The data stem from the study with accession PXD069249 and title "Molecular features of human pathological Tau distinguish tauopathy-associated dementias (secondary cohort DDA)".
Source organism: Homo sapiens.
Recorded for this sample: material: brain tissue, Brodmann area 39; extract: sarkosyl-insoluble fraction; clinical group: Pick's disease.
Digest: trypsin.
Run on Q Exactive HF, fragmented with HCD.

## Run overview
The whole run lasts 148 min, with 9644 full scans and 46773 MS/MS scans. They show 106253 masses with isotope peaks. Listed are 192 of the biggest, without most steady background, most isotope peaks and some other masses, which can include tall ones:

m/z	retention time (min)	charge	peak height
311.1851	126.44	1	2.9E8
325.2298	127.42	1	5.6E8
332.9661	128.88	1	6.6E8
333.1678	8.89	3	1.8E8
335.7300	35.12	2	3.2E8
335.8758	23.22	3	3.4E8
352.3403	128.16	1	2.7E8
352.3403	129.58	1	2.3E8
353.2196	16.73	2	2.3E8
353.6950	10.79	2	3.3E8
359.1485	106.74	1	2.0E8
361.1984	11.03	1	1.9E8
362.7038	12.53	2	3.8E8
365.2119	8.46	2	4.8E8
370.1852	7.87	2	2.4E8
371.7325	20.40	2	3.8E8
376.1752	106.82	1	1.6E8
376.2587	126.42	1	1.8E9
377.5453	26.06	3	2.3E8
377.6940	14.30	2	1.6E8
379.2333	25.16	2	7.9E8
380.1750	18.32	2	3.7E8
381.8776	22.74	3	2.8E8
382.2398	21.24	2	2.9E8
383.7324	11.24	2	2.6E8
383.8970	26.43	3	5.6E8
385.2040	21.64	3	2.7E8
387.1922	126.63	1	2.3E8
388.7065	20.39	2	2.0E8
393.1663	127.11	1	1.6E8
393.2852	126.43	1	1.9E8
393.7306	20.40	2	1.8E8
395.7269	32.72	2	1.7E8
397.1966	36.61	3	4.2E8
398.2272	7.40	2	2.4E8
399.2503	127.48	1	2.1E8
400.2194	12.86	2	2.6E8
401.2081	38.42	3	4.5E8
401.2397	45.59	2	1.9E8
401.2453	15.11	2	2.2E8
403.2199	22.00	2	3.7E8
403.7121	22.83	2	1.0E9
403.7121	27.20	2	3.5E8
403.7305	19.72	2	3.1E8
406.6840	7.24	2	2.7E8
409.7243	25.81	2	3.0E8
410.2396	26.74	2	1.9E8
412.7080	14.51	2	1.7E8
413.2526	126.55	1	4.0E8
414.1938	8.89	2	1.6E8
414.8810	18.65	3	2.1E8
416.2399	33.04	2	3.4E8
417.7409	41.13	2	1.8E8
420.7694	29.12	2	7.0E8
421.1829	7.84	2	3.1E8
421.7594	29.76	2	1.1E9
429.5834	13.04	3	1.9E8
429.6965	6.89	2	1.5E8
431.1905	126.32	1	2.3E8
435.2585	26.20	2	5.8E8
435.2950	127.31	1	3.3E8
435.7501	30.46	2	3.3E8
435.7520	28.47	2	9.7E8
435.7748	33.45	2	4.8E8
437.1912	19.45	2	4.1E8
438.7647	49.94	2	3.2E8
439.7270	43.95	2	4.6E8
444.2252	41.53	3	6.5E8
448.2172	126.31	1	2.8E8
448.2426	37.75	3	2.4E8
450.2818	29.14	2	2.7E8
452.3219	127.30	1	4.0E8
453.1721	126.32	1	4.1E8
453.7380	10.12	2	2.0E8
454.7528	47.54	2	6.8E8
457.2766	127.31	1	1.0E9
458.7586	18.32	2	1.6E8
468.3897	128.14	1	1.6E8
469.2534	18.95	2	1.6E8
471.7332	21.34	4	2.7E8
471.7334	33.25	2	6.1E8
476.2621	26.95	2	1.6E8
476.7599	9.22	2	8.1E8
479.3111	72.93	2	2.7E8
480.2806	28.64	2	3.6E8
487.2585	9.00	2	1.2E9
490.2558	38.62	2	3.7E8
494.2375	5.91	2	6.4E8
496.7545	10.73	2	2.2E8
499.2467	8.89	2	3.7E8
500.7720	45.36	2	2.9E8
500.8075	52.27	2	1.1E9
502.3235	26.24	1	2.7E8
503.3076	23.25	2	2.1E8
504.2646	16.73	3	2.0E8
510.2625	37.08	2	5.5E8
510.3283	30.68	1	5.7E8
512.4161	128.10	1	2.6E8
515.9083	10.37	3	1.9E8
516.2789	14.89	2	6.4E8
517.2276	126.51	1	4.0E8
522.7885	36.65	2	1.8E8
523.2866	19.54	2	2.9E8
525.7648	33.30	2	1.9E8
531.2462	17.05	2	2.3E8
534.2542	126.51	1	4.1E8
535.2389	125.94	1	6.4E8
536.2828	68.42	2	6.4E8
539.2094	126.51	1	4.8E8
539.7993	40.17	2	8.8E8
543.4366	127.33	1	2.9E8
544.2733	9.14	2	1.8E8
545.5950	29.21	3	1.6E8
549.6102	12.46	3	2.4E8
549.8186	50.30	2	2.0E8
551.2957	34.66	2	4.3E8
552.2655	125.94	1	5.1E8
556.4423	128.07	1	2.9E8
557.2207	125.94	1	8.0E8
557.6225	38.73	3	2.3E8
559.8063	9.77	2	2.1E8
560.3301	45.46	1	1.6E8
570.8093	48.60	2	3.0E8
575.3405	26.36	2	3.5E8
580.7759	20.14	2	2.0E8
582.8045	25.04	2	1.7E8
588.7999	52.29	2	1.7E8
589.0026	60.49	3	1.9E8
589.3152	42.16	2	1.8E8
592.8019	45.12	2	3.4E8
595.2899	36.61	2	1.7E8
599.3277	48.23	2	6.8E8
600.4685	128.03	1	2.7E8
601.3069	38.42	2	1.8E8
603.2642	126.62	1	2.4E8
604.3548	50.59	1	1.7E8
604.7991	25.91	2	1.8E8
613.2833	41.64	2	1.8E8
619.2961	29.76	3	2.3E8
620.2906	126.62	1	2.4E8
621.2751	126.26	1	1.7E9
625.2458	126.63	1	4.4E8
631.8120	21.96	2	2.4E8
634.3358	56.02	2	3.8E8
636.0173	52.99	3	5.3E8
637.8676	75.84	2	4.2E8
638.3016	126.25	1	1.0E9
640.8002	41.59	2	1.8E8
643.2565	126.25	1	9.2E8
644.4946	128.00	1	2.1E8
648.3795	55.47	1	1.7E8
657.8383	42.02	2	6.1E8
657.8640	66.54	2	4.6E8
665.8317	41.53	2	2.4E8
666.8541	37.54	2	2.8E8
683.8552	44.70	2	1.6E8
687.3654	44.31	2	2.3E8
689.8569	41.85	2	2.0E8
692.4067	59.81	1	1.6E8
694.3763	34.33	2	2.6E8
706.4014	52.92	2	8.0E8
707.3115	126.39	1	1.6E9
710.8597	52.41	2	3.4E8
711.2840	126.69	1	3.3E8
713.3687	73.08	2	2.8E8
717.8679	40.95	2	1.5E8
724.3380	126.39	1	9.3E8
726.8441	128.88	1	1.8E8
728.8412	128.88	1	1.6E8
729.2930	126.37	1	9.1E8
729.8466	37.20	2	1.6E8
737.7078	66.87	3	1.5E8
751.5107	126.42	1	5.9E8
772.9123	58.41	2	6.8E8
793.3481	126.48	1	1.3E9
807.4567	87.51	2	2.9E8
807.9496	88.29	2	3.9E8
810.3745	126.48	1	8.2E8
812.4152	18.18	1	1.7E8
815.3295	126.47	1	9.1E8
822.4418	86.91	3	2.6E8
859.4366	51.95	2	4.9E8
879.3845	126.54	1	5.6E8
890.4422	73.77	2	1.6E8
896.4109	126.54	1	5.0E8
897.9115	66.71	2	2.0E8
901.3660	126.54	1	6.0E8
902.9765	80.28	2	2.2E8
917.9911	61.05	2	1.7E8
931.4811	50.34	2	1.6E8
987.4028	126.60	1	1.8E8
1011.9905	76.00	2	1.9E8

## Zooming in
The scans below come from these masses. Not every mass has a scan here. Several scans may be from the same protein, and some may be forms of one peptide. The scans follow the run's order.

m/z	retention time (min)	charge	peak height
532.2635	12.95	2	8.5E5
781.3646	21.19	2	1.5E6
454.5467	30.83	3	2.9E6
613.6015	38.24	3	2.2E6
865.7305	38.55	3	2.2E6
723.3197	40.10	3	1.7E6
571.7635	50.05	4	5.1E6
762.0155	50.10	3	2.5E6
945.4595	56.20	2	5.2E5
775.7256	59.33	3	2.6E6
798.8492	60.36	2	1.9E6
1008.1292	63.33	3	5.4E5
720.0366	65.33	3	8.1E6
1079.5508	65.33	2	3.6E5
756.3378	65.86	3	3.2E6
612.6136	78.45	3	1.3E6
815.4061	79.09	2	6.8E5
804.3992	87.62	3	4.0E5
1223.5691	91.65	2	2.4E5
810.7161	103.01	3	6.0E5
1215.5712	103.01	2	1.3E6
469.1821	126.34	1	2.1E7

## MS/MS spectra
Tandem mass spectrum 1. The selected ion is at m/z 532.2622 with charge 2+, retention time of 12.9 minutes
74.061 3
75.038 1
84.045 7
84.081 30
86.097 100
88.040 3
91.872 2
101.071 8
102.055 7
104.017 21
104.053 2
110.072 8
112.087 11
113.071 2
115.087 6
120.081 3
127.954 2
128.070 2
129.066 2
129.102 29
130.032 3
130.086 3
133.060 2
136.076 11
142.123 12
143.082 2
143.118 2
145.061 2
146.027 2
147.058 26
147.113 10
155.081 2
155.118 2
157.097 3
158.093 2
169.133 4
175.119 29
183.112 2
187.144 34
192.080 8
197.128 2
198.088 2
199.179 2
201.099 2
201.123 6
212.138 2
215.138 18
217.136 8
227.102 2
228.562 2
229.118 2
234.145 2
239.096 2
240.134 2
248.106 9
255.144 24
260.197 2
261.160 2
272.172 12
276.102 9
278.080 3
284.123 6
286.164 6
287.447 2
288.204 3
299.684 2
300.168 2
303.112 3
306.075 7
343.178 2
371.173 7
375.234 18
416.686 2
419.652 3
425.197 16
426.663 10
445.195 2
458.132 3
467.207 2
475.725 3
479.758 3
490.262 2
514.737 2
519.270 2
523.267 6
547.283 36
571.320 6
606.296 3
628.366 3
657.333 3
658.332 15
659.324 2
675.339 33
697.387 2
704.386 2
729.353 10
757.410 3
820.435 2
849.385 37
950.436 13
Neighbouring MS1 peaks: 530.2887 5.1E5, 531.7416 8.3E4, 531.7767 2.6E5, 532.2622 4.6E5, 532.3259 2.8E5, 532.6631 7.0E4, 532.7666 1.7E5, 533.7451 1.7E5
Putative peptide: ITC(pam)QGDSLR, confident
From: Immunoglobulin lambda variable 3-19 (IGLV3-19, P01714)
Ions assigned: 175.119 y1 | 288.204 y2 | 375.234 y3 | 490.262 y4 | 547.283 y5 | 675.339 y6 | 849.385 y7 | 425.197 y7++ | 950.436 y8 | 475.725 y8++ | 215.138 b2 | 158.093 y1-NH3 | 657.333 y6-H2O | 416.686 y7-NH3++ | 467.207 y8-NH3++ | 197.128 b2-H2O | 371.173 b3-H2O | 187.144 a2 | 183.112 internal SL-H2O | 201.123 internal SL | 248.106 internal TC(pam)-CO | 276.102 internal TC(pam) | 303.112 internal C(pam)Q | 74.061 imm T | 84.045 imm Q-NH3 | 86.097 imm L/I | 88.040 imm D | 101.071 imm Q | 112.087 imm R-NH3

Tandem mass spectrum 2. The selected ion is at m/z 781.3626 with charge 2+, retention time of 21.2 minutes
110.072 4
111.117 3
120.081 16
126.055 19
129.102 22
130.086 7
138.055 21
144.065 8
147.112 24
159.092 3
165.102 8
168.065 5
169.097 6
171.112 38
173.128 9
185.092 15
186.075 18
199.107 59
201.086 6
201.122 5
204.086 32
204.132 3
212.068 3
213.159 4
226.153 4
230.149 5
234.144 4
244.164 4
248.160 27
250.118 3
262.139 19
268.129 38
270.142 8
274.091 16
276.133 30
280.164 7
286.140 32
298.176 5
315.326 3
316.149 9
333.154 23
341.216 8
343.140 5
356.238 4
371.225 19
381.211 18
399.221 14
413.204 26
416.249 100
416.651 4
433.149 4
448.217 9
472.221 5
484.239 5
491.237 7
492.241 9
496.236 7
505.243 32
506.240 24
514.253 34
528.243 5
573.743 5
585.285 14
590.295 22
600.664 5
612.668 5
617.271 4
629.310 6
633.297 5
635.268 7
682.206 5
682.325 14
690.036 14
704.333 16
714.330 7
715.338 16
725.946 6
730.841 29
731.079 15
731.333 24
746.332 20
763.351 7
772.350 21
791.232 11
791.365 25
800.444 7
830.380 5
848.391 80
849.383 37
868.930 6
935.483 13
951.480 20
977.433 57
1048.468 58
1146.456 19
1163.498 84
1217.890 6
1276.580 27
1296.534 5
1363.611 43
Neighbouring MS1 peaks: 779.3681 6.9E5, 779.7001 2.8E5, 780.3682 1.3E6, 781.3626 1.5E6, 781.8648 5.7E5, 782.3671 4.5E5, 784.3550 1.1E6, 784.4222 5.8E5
Putative peptide: TPSLDAEGSNC(pam)PATK, confident
From: Agrin (AGRN, O00468)
Ions assigned: 147.112 y1 | 248.160 y2 | 416.249 y4 | 590.295 y5 | 704.333 y6 | 791.365 y7 | 848.391 y8 | 977.433 y9 | 1048.468 y10 | 1163.498 y11 | 1276.580 y12 | 1363.611 y13 | 730.841 y14++ | 199.107 b2 | 286.140 b3 | 399.221 b4 | 514.253 b5 | 585.285 b6 | 714.330 b7 | 129.102 y1-H2O | 130.086 y1-NH3 | 230.149 y2-H2O | 830.380 y8-H2O | 573.743 y11-NH3++ | 268.129 b3-H2O | 381.211 b4-H2O | 496.236 b5-H2O | 171.112 a2 | 371.225 a4 | 772.350 parent-H2O++ | 169.097 internal PA | 173.128 internal SL-CO | 185.092 internal PS | 201.086 internal AE | 201.122 internal SL | 270.142 internal PAT | 280.164 internal PSL-H2O | 298.176 internal PSL | 316.149 internal SLD | 343.140 internal C(pam)PA | 413.204 internal PSLD | 433.149 internal GSNC(pam) | 484.239 internal PSLDA

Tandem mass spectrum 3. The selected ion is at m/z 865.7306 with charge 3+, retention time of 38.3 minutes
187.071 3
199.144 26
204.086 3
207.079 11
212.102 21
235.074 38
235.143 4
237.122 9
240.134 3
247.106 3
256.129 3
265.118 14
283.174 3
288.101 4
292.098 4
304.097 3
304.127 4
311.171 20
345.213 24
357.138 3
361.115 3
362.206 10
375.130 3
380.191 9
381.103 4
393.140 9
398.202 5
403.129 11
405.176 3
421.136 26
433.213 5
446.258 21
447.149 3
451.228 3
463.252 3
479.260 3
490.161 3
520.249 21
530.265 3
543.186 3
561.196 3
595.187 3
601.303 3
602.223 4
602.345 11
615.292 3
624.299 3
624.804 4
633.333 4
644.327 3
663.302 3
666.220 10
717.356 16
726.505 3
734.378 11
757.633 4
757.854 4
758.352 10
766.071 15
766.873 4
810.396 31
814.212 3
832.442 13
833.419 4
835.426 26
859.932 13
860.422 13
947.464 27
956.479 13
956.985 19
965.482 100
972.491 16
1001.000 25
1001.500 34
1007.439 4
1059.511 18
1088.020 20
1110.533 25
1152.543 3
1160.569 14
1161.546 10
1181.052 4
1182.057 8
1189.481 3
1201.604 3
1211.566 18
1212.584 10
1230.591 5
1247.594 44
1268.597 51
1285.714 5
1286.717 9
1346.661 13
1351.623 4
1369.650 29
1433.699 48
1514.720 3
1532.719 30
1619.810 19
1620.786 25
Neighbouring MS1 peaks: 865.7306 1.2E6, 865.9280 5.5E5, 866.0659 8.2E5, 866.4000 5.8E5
Putative peptide: M(ox)SGEC(pam)APNVSVSVSTSHTTISGGGSR, confident
From: Keratin, type II cytoskeletal 1 (KRT1, P04264) (or a close relative), a common contaminant
Ions assigned: 433.213 y5 | 520.249 y6 | 633.333 y7 | 734.378 y8 | 835.426 y9 | 972.491 y10 | 1059.511 y11 | 530.265 y11++ | 1160.569 y12 | 1247.594 y13 | 624.299 y13++ | 1346.661 y14 | 1433.699 y15 | 717.356 y15++ | 766.873 y16++ | 1619.810 y17 | 810.396 y17++ | 859.932 y18++ | 965.482 y20++ | 1001.000 y21++ | 1088.020 y22++ | 1152.543 y23++ | 1181.052 y24++ | 235.074 b2 | 292.098 b3 | 421.136 b4 | 595.187 b5 | 666.220 b6 | 1230.591 y13-NH3 | 615.292 y13-H2O++ | 956.479 y20-H2O++ | 956.985 y20-NH3++ | 357.138 b4-CH4SO | 403.129 b4-H2O | 602.223 b6-CH4SO | 207.079 a2 | 393.140 a4 | 187.071 internal GE | 212.102 internal PN | 304.097 internal EC(pam) | 311.171 internal PNV | 361.115 internal GEC(pam) | 375.130 internal EC(pam)A | 398.202 internal PNVS | 624.804 y13++ iso1 | 1001.500 y21++ iso1

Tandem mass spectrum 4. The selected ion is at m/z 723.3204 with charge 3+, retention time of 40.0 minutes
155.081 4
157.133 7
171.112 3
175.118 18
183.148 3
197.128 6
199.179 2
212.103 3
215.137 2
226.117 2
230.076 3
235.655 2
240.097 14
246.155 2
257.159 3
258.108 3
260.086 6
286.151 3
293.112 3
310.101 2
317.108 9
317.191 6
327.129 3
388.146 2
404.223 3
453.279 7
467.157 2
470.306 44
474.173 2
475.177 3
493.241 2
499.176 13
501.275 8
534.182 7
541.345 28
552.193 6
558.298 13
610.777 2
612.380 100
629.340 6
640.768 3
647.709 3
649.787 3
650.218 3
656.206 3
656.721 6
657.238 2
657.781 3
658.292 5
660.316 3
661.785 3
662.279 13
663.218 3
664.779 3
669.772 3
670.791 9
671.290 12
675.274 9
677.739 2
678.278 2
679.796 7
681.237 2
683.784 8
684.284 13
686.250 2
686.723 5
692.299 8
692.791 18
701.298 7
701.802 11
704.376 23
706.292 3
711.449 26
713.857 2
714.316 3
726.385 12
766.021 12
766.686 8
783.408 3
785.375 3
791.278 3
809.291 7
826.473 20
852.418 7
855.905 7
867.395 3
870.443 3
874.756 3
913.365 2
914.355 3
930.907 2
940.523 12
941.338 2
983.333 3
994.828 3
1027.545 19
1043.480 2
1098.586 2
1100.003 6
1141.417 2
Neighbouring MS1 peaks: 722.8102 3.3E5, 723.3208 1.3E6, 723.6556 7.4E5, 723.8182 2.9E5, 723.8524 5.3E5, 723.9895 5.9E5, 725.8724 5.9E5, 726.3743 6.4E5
Putative peptide: EQSGDYEC(pam)SASNDVAAPVVR, confident
From: Neurotrimin (NTM, Q9P121)
Ions assigned: 175.118 y1 | 470.306 y4 | 235.655 y4++ | 541.345 y5 | 612.380 y6 | 711.449 y7 | 826.473 y8 | 940.523 y9 | 1027.545 y10 | 1098.586 y11 | 258.108 b2 | 809.291 b7 | 983.333 b8 | 1141.417 b10 | 257.159 y2-NH3 | 453.279 y4-NH3 | 240.097 b2-H2O | 327.129 b3-H2O | 499.176 b5-H2O | 663.218 b6-NH3 | 791.278 b7-H2O | 171.112 internal VA | 197.128 internal PV | 230.076 internal ND | 260.086 internal SGD | 293.112 internal YE | 317.108 internal SND | 388.146 internal QSGD | 467.157 internal YEC(pam)

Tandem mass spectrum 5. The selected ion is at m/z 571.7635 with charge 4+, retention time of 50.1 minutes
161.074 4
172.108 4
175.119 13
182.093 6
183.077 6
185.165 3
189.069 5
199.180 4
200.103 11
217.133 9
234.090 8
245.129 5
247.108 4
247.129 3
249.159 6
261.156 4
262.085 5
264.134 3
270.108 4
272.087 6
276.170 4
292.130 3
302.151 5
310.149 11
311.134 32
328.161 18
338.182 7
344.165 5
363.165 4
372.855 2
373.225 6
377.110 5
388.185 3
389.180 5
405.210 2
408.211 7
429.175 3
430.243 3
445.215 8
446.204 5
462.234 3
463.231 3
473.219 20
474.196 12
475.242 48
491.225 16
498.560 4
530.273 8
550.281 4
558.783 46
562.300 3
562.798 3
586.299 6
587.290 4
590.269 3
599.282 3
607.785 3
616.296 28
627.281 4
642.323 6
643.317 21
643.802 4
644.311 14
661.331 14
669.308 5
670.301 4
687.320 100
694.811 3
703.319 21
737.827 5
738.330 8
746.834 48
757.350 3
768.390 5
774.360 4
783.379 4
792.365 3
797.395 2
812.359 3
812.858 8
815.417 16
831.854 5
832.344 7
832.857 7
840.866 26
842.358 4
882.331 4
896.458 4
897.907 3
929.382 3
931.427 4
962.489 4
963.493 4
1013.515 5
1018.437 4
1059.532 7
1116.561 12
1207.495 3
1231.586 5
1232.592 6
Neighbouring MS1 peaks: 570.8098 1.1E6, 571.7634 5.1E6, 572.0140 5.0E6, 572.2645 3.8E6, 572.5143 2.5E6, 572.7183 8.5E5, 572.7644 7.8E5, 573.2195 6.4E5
Putative peptide: QAQYLGMSC(pam)DGPFKPDHYR, confident
From: Adenosylhomocysteinase (AHCY, P23526)
Ions assigned: 175.119 y1 | 338.182 y2 | 475.242 y3 | 590.269 y4 | 687.320 y5 | 344.165 y5++ | 815.417 y6 | 408.211 y6++ | 962.489 y7 | 1059.532 y8 | 530.273 y8++ | 1116.561 y9 | 558.783 y9++ | 372.855 y9+++ | 1231.586 y10 | 616.296 y10++ | 703.319 y11++ | 746.834 y12++ | 812.359 y13++ | 840.866 y14++ | 200.103 b2 | 328.161 b3 | 491.225 b4 | 661.331 b6 | 792.365 b7 | 669.308 y5-H2O | 670.301 y5-NH3 | 607.785 y10-NH3++ | 694.811 y11-NH3++ | 737.827 y12-H2O++ | 831.854 y14-H2O++ | 182.093 b2-H2O | 183.077 b2-NH3 | 310.149 b3-H2O | 311.134 b3-NH3 | 473.219 b4-H2O | 474.196 b4-NH3 | 586.299 b5-H2O | 643.317 b6-H2O | 774.360 b7-H2O | 1207.495 b11-H2O | 172.108 a2 | 463.231 a4 | 161.074 internal GM-CO | 189.069 internal GM | 217.133 internal PF-CO | 234.090 internal SC(pam)-CO | 245.129 internal PF | 262.085 internal SC(pam) | 264.134 internal QY-CO | 270.108 internal DGP | 276.170 internal FK | 292.130 internal QY | 302.151 internal LGM | 363.165 internal AQY | 373.225 internal PFK | 377.110 internal SC(pam)D | 430.243 internal GPFK | 462.234 internal QYLG | 738.330 y12-H2O++ iso1 | 963.493 y7 iso1 | 1232.592 y10 iso1

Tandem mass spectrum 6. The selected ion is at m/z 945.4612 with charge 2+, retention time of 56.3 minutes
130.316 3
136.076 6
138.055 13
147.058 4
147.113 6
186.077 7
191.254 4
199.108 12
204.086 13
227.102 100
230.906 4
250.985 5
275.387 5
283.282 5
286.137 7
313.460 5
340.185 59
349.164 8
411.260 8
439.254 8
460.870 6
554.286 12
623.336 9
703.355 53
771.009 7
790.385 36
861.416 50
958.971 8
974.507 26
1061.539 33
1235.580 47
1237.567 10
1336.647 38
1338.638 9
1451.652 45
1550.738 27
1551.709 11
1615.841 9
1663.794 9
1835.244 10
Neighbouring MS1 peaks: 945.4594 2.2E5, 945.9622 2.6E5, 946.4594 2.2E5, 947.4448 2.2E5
Putative peptide: PEIVDTC(pam)SLASPASVC(pam)R, confident
From: Leukotriene A-4 hydrolase (LTA4H, P09960)
Ions assigned: 349.164 y2 | 703.355 y6 | 790.385 y7 | 861.416 y8 | 974.507 y9 | 1061.539 y10 | 1235.580 y11 | 1336.647 y12 | 1451.652 y13 | 1550.738 y14 | 1663.794 y15 | 227.102 b2 | 340.185 b3 | 439.254 b4 | 554.286 b5 | 199.108 a2 | 411.260 a4

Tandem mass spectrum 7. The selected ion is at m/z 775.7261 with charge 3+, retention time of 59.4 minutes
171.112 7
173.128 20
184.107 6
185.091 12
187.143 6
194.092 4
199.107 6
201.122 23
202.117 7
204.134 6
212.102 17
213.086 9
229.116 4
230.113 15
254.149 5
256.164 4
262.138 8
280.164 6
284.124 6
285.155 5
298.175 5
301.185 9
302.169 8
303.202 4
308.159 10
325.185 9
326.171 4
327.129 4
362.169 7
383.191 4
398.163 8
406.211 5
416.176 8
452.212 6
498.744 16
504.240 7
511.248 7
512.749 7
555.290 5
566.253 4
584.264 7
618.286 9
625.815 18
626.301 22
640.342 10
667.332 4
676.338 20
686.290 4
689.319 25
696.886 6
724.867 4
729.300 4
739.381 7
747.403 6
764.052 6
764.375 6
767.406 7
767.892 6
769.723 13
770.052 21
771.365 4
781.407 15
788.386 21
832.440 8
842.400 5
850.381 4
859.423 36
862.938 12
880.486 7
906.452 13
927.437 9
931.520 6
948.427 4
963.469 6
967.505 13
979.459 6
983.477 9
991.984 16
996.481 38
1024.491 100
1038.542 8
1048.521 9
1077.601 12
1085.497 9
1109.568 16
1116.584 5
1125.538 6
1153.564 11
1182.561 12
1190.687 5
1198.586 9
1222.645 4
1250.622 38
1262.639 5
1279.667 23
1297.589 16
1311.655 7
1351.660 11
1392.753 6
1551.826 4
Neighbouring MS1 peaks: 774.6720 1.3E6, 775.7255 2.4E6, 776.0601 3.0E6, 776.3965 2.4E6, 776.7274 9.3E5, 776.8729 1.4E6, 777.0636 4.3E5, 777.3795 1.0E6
Putative peptide: QTIGNSC(pam)GTIGLIHAVANNQDK, confident
From: Ubiquitin carboxyl-terminal hydrolase isozyme L1 (UCHL1, P09936)
Ions assigned: 262.138 y2 | 504.240 y4 | 618.286 y5 | 689.319 y6 | 788.386 y7 | 859.423 y8 | 996.481 y9 | 498.744 y9++ | 1109.568 y10 | 555.290 y10++ | 1222.645 y11 | 1279.667 y12 | 640.342 y12++ | 1392.753 y13 | 696.886 y13++ | 747.403 y14++ | 862.938 y16++ | 906.452 y17++ | 963.469 y18++ | 991.984 y19++ | 1048.521 y20++ | 230.113 b2 | 771.365 y7-NH3 | 842.400 y8-NH3 | 979.459 y9-NH3 | 1262.639 y12-NH3 | 767.406 y15-NH3++ | 983.477 y19-NH3++ | 212.102 b2-H2O | 213.086 b2-NH3 | 325.185 b3-H2O | 326.171 b3-NH3 | 383.191 b4-NH3 | 584.264 b6-NH3 | 1085.497 b11-H2O | 1198.586 b12-H2O | 1311.655 b13-H2O | 724.867 b14-H2O++ | 202.117 a2 | 769.723 parent-H2O+++ | 770.052 parent-NH3+++ | 171.112 internal IG | 285.155 internal IGN

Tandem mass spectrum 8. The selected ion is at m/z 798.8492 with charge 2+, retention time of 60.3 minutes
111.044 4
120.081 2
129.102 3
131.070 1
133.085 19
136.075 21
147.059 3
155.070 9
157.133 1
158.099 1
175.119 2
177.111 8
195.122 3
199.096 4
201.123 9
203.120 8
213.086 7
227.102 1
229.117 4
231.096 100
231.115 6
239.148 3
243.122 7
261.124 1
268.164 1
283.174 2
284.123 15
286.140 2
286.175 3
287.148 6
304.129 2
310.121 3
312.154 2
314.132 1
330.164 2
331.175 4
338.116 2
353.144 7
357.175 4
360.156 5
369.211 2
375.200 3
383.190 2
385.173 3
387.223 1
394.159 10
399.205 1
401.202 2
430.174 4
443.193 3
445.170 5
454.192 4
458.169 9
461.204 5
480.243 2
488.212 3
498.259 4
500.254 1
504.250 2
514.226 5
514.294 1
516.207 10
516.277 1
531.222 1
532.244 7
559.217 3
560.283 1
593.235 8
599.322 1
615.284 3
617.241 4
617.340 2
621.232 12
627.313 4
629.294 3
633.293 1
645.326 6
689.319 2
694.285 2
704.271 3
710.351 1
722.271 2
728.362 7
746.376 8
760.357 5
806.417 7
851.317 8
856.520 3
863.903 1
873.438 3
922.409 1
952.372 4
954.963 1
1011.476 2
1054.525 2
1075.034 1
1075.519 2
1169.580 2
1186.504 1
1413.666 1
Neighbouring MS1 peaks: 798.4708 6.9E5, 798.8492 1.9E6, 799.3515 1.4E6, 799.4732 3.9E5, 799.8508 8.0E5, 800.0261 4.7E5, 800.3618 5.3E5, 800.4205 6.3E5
Putative peptide: MVETALTPDAC(pam)YPD, confident
From: Immunoglobulin J chain (JCHAIN, P01591)
Ions assigned: 231.096 y2 | 394.159 y3 | 851.317 y7 | 952.372 y8 | 231.115 b2 | 360.156 b3 | 461.204 b4 | 532.244 b5 | 645.326 b6 | 746.376 b7 | 213.086 y2-H2O | 621.232 y5-H2O | 443.193 b4-H2O | 514.226 b5-H2O | 627.313 b6-H2O | 728.362 b7-H2O | 1011.476 b10-H2O | 203.120 a2 | 504.250 a5 | 201.123 internal VE-CO | 229.117 internal VE | 261.124 internal YP | 268.164 internal TAL-H2O | 284.123 internal PDA | 286.175 internal TAL | 310.121 internal C(pam)Y-CO | 312.154 internal VET-H2O | 314.132 internal TPD | 330.164 internal VET | 338.116 internal C(pam)Y | 387.223 internal TALT | 401.202 internal VETA | 458.169 internal PDAC(pam) | 136.075 imm Y

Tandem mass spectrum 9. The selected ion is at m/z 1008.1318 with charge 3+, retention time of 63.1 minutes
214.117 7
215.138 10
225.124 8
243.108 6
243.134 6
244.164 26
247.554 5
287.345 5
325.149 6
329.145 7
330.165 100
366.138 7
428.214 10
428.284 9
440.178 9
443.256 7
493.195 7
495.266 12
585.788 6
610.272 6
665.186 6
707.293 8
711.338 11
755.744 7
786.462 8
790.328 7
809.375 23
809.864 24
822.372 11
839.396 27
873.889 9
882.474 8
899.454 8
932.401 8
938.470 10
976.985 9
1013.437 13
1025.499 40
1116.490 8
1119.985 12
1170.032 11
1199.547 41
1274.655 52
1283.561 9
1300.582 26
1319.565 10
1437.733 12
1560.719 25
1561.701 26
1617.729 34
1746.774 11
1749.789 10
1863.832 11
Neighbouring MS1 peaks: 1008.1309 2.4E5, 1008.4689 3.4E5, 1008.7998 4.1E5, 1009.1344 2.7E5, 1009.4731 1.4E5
Putative peptide: SIEIQNVDVYDEGPYTC(pam)SVQTDNHPK, confident
From: Neurotrimin (NTM, Q9P121)
Ions assigned: 244.164 y2 | 495.266 y4 | 711.338 y6 | 839.396 y7 | 938.470 y8 | 1025.499 y9 | 1199.547 y10 | 1300.582 y11 | 1560.719 y13 | 1617.729 y14 | 809.375 y14++ | 1746.774 y15 | 873.889 y15++ | 1119.985 y19++ | 330.165 b3 | 443.256 b4 | 899.454 b8 | 822.372 y7-NH3 | 1283.561 y11-NH3 | 214.117 internal NV | 215.138 internal IE-CO | 225.124 internal IE-H2O | 243.108 internal QN | 243.134 internal IE | 329.145 internal NVD | 428.214 internal NVDV | 493.195 internal DVYD

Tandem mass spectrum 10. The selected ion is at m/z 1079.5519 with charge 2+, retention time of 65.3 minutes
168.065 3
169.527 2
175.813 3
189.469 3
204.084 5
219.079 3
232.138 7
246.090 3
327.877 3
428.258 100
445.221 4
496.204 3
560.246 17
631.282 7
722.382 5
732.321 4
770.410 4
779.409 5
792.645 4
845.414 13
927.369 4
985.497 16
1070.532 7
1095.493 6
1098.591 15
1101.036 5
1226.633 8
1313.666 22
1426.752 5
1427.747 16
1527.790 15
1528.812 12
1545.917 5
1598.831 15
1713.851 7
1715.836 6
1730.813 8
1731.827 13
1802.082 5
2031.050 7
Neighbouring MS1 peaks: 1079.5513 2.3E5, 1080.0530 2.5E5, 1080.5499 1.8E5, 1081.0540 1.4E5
Putative peptide: KAC(pam)ADATLSQITNNIDPVGR, confident
From: Guanine nucleotide-binding protein G(I)/G(S)/G(T) subunit beta-1 (GNB1, P62873)
Ions assigned: 232.138 y2 | 428.258 y4 | 770.410 y7 | 985.497 y9 | 1098.591 y10 | 1226.633 y11 | 1313.666 y12 | 1426.752 y13 | 1527.790 y14 | 1598.831 y15 | 1713.851 y16 | 445.221 b4 | 560.246 b5 | 631.282 b6 | 732.321 b7 | 845.414 b8 | 1730.813 b16 | 1070.532 parent-H2O++ | 246.090 internal AC(pam) | 1731.827 b16 iso1

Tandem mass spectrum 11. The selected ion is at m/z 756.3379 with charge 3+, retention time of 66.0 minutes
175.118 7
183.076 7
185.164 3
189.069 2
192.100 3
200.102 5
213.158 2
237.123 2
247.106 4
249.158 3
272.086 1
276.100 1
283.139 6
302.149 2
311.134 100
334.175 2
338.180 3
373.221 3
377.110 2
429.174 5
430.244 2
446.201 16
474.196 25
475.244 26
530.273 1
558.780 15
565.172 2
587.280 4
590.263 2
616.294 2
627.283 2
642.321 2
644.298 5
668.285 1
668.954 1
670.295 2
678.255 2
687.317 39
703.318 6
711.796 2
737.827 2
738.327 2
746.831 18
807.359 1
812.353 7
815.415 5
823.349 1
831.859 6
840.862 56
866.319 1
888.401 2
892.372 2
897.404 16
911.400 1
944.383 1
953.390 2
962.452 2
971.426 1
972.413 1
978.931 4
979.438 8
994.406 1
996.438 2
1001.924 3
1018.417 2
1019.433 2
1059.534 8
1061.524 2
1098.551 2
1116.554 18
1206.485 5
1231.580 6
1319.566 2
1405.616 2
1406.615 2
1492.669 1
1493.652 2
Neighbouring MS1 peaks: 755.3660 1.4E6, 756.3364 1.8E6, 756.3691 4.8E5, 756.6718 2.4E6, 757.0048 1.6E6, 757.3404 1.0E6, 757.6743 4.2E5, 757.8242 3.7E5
Compared with scan 5, the neutral mass is about 17.03 Da lighter. Shared peaks include scan 5's y9, y9++, y10, y10++, y11++, y12++, y13++ and y14++. Shifted by that mass: scan 5's b2 to 183.076, b3 to 311.134, b4 to 474.196, b6 to 644.298.
Putative peptide: (pyro)-QAQYLGMSC(pam)DGPFKPDHYR, confident
From: Adenosylhomocysteinase (AHCY, P23526)
Ions assigned: 175.118 y1 | 338.180 y2 | 475.244 y3 | 590.263 y4 | 687.317 y5 | 815.415 y6 | 1059.534 y8 | 530.273 y8++ | 1116.554 y9 | 558.780 y9++ | 1231.580 y10 | 616.294 y10++ | 1405.616 y11 | 703.318 y11++ | 1492.669 y12 | 746.831 y12++ | 812.353 y13++ | 840.862 y14++ | 897.404 y15++ | 978.931 y16++ | 183.076 b2 | 311.134 b3 | 474.196 b4 | 587.280 b5 | 644.298 b6 | 670.295 y5-NH3 | 1098.551 y9-H2O | 737.827 y12-H2O++ | 831.859 y14-H2O++ | 888.401 y15-H2O++ | 1018.417 b9-H2O | 283.139 a3 | 446.201 a4 | 189.069 internal GM | 200.102 internal AQ | 276.100 internal GMS | 302.149 internal GPF | 334.175 internal YLG | 373.221 internal PFK | 377.110 internal SC(pam)D | 430.244 internal GPFK | 738.327 y12-H2O++ iso1 | 979.438 y16++ iso1 | 1406.615 y11 iso1

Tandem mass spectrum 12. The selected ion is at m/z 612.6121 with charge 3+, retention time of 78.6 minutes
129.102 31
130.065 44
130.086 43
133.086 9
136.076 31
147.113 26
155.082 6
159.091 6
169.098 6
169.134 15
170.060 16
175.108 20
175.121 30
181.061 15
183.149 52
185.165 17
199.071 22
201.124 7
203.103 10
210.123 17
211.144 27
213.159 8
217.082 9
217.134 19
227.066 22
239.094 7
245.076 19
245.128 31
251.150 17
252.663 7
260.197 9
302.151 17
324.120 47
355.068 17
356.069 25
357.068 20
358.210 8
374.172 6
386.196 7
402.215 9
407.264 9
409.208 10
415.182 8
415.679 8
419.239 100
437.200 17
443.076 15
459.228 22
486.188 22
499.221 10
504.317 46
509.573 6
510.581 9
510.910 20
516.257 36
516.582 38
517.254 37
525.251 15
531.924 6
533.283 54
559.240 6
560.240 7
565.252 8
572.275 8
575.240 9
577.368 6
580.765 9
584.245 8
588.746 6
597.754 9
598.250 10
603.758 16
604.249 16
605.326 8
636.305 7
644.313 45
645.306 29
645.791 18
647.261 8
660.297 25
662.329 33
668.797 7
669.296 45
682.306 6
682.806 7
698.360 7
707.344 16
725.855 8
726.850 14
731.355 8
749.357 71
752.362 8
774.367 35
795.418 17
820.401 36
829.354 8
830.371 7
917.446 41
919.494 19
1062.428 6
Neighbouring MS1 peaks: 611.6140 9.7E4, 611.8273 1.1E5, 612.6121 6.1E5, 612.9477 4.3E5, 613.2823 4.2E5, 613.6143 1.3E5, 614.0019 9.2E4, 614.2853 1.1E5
Putative peptide: none found

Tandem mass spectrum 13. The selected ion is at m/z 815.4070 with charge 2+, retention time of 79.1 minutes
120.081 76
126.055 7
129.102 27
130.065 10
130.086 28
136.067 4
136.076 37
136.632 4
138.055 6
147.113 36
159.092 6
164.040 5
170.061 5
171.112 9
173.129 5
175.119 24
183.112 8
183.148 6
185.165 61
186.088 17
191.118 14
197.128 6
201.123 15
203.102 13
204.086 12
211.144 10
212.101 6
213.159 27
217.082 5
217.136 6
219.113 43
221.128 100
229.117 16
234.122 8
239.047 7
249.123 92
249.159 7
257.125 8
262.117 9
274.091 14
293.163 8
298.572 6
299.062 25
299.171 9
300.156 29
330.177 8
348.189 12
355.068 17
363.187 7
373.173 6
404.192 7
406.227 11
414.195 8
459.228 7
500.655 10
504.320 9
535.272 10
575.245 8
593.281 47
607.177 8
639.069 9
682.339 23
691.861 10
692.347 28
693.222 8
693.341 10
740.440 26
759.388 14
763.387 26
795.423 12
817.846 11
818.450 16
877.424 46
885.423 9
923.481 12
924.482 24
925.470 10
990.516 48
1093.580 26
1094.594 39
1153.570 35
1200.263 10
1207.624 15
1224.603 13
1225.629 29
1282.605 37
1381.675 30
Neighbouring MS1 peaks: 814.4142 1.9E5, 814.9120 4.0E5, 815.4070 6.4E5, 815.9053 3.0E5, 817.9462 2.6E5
Putative peptide: TFVEYLNAVTESEK, confident
From: a variant or close relative of Agrin (AGRN, O00468)
Ions assigned: 147.113 y1 | 363.187 y3 | 593.281 y5 | 692.347 y6 | 763.387 y7 | 877.424 y8 | 990.516 y9 | 1153.570 y10 | 1282.605 y11 | 1381.675 y12 | 249.123 b2 | 348.189 b3 | 129.102 y1-H2O | 130.086 y1-NH3 | 682.339 y12-H2O++ | 330.177 b3-H2O | 459.228 b4-H2O | 221.128 a2 | 171.112 internal AV | 173.129 internal VT-CO | 183.112 internal VT-H2O | 186.088 internal NA | 201.123 internal VT | 217.082 internal ES | 229.117 internal VE | 299.171 internal LNA | 120.081 imm F | 136.076 imm Y
Probably mixed in: FAGQMGIQLFETSAK, charge 2, m/z 814.41; its peaks: 219.113 b2 | 404.192 b4 | 406.227 y4 | 535.272 y5 | 795.423 y7 | 923.481 y8 | 1093.580 y10

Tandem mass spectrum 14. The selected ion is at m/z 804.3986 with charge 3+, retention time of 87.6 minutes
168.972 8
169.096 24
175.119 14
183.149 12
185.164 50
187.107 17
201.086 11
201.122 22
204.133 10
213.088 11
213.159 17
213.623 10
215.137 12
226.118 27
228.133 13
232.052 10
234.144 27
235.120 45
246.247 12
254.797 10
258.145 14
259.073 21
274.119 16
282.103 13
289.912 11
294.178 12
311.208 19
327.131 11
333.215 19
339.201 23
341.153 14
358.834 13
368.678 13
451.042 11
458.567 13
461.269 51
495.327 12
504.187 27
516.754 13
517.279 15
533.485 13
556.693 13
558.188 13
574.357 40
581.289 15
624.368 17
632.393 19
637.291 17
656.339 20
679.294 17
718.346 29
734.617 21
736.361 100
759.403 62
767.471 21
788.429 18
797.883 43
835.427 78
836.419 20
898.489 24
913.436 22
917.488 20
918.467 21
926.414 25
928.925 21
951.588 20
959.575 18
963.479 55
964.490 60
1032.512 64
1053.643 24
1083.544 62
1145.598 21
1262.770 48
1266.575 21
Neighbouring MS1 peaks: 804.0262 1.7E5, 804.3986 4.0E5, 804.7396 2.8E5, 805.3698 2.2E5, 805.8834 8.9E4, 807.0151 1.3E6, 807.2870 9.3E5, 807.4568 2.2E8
Putative peptide: HPSVESVVQC(pam)EIDEDVIQVSK, confident
From: Spermidine synthase (SRM, P19623)
Ions assigned: 234.144 y2 | 333.215 y3 | 461.269 y4 | 574.357 y5 | 917.488 y8 | 1032.512 y9 | 516.754 y9++ | 1145.598 y10 | 235.120 b2 | 637.291 b6 | 736.361 b7 | 368.678 b7++ | 835.427 b8 | 963.479 b9 | 1266.575 b11 | 718.346 b7-H2O | 964.490 b9 iso1

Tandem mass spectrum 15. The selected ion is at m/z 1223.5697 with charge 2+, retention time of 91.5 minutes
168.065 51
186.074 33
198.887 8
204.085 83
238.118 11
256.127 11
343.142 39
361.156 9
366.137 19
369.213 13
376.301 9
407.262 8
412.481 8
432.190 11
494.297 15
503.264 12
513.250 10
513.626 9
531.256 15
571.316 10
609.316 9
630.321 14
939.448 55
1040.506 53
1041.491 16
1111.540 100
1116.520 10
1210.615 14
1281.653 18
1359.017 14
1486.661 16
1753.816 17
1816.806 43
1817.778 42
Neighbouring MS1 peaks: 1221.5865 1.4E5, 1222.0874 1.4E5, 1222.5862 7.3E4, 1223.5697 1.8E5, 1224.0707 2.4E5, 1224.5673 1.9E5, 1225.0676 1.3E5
Putative peptide: VSC(pam)LGVTDDGM(ox)AVATGSWDSFLK, confident
From: Guanine nucleotide-binding protein G(I)/G(S)/G(T) subunit beta-1 (GNB1, P62873) (or a close relative)
Ions assigned: 407.262 y3 | 494.297 y4 | 609.316 y5 | 939.448 y8 | 1040.506 y9 | 1111.540 y10 | 1210.615 y11 | 1281.653 y12 | 1816.806 y17 | 361.156 b3 | 531.256 b5 | 630.321 b6 | 343.142 b3-H2O | 513.250 b5-H2O | 503.264 a5 | 432.190 internal SC(pam)LG

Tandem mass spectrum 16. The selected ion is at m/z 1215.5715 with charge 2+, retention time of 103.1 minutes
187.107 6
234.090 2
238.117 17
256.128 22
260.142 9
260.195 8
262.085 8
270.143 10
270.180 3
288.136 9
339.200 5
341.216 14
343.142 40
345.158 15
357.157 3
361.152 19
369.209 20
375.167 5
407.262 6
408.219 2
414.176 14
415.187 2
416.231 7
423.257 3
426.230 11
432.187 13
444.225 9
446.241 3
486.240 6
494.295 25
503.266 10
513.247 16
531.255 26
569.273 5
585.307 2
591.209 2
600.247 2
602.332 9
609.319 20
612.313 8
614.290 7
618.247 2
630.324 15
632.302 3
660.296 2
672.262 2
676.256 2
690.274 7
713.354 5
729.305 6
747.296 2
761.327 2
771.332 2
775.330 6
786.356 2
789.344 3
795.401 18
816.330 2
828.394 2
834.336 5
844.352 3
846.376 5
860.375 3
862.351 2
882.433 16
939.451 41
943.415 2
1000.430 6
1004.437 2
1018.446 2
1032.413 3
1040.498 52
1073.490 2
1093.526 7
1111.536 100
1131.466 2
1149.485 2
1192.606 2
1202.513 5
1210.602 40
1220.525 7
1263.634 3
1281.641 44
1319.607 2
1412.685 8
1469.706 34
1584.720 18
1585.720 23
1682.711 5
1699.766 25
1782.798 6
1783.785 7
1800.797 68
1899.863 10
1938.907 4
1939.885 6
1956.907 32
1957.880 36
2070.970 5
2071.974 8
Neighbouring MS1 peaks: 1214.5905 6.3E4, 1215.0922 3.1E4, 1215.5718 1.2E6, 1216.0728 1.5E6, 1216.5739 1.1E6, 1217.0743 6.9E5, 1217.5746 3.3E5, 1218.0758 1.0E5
Compared with scan 15, this peptide measures about 16.00 Da lighter. The peaks in common include that scan's y3, y4, y5, y8, y9, y10, y11 and y12. Moved by the same mass: that scan's y17 to 1800.797.
Putative peptide: VSC(pam)LGVTDDGMAVATGSWDSFLK, confident
From: Guanine nucleotide-binding protein G(I)/G(S)/G(T) subunit beta-1 (GNB1, P62873) (or a close relative)
Ions assigned: 260.195 y2 | 407.262 y3 | 494.295 y4 | 609.319 y5 | 795.401 y6 | 882.433 y7 | 939.451 y8 | 1040.498 y9 | 1111.536 y10 | 1210.602 y11 | 1281.641 y12 | 1412.685 y13 | 1469.706 y14 | 1584.720 y15 | 1699.766 y16 | 1800.797 y17 | 1899.863 y18 | 1956.907 y19 | 187.107 b2 | 361.152 b3 | 531.255 b5 | 630.324 b6 | 1018.446 b10 | 1149.485 b11 | 1220.525 b12 | 1319.607 b13 | 1093.526 y10-H2O | 1192.606 y11-H2O | 1263.634 y12-H2O | 1682.711 y16-NH3 | 1782.798 y17-H2O | 1783.785 y17-NH3 | 1939.885 y19-NH3 | 343.142 b3-H2O | 513.247 b5-H2O | 612.313 b6-H2O | 713.354 b7-H2O | 828.394 b8-H2O | 943.415 b9-H2O | 1000.430 b10-H2O | 1131.466 b11-H2O | 1202.513 b12-H2O | 602.332 a6 | 234.090 internal SC(pam)-CO | 260.142 internal C(pam)L-CO | 262.085 internal SC(pam) | 270.180 internal LGV | 288.136 internal C(pam)L | 345.158 internal C(pam)LG | 357.157 internal SC(pam)L-H2O | 375.167 internal SC(pam)L | 432.187 internal SC(pam)LG | 444.225 internal C(pam)LGV | 1585.720 y15 iso1

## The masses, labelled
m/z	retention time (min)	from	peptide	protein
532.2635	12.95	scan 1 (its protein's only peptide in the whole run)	ITC(pam)QGDSLR	IGLV3-19 (rests on one peptide)
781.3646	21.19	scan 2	TPSLDAEGSNC(pam)PATK	AGRN
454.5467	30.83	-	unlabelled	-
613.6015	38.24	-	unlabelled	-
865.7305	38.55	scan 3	M(ox)SGEC(pam)APNVSVSVSTSHTTISGGGSR	KRT1 (or a close relative), a contaminant
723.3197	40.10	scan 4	EQSGDYEC(pam)SASNDVAAPVVR	NTM
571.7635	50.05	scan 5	QAQYLGMSC(pam)DGPFKPDHYR	AHCY
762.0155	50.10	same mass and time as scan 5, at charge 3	QAQYLGMSC(pam)DGPFKPDHYR	AHCY
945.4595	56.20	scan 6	PEIVDTC(pam)SLASPASVC(pam)R	LTA4H
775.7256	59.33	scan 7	QTIGNSC(pam)GTIGLIHAVANNQDK	UCHL1
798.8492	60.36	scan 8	MVETALTPDAC(pam)YPD	JCHAIN
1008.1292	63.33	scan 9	SIEIQNVDVYDEGPYTC(pam)SVQTDNHPK	NTM
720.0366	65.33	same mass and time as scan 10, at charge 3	KAC(pam)ADATLSQITNNIDPVGR	GNB1
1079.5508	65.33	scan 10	KAC(pam)ADATLSQITNNIDPVGR	GNB1
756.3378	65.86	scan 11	(pyro)-QAQYLGMSC(pam)DGPFKPDHYR	AHCY
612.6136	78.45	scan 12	unlabelled	-
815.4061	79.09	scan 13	TFVEYLNAVTESEK	a variant or close relative of AGRN
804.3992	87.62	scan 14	HPSVESVVQC(pam)EIDEDVIQVSK	SRM
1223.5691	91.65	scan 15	VSC(pam)LGVTDDGM(ox)AVATGSWDSFLK	GNB1 (or a close relative)
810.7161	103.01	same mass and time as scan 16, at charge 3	VSC(pam)LGVTDDGMAVATGSWDSFLK	GNB1 (or a close relative)
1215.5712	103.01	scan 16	VSC(pam)LGVTDDGMAVATGSWDSFLK	GNB1 (or a close relative)
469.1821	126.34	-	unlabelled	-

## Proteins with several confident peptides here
- Scans 2 and 13: 2 peptides of Agrin (AGRN, O00468) or of its close relatives.
- Scans 4 and 9: 2 peptides of Neurotrimin (NTM, Q9P121). These scans cover residues 99-124 and 194-213 of its 344 residues.
- Scans 10, 15 and 16: 2 peptides of Guanine nucleotide-binding protein G(I)/G(S)/G(T) subunit beta-1 (GNB1, P62873). These scans cover residues 23-42 and 315-337 of its 340 residues. 1 of the peptides could also come from a close relative.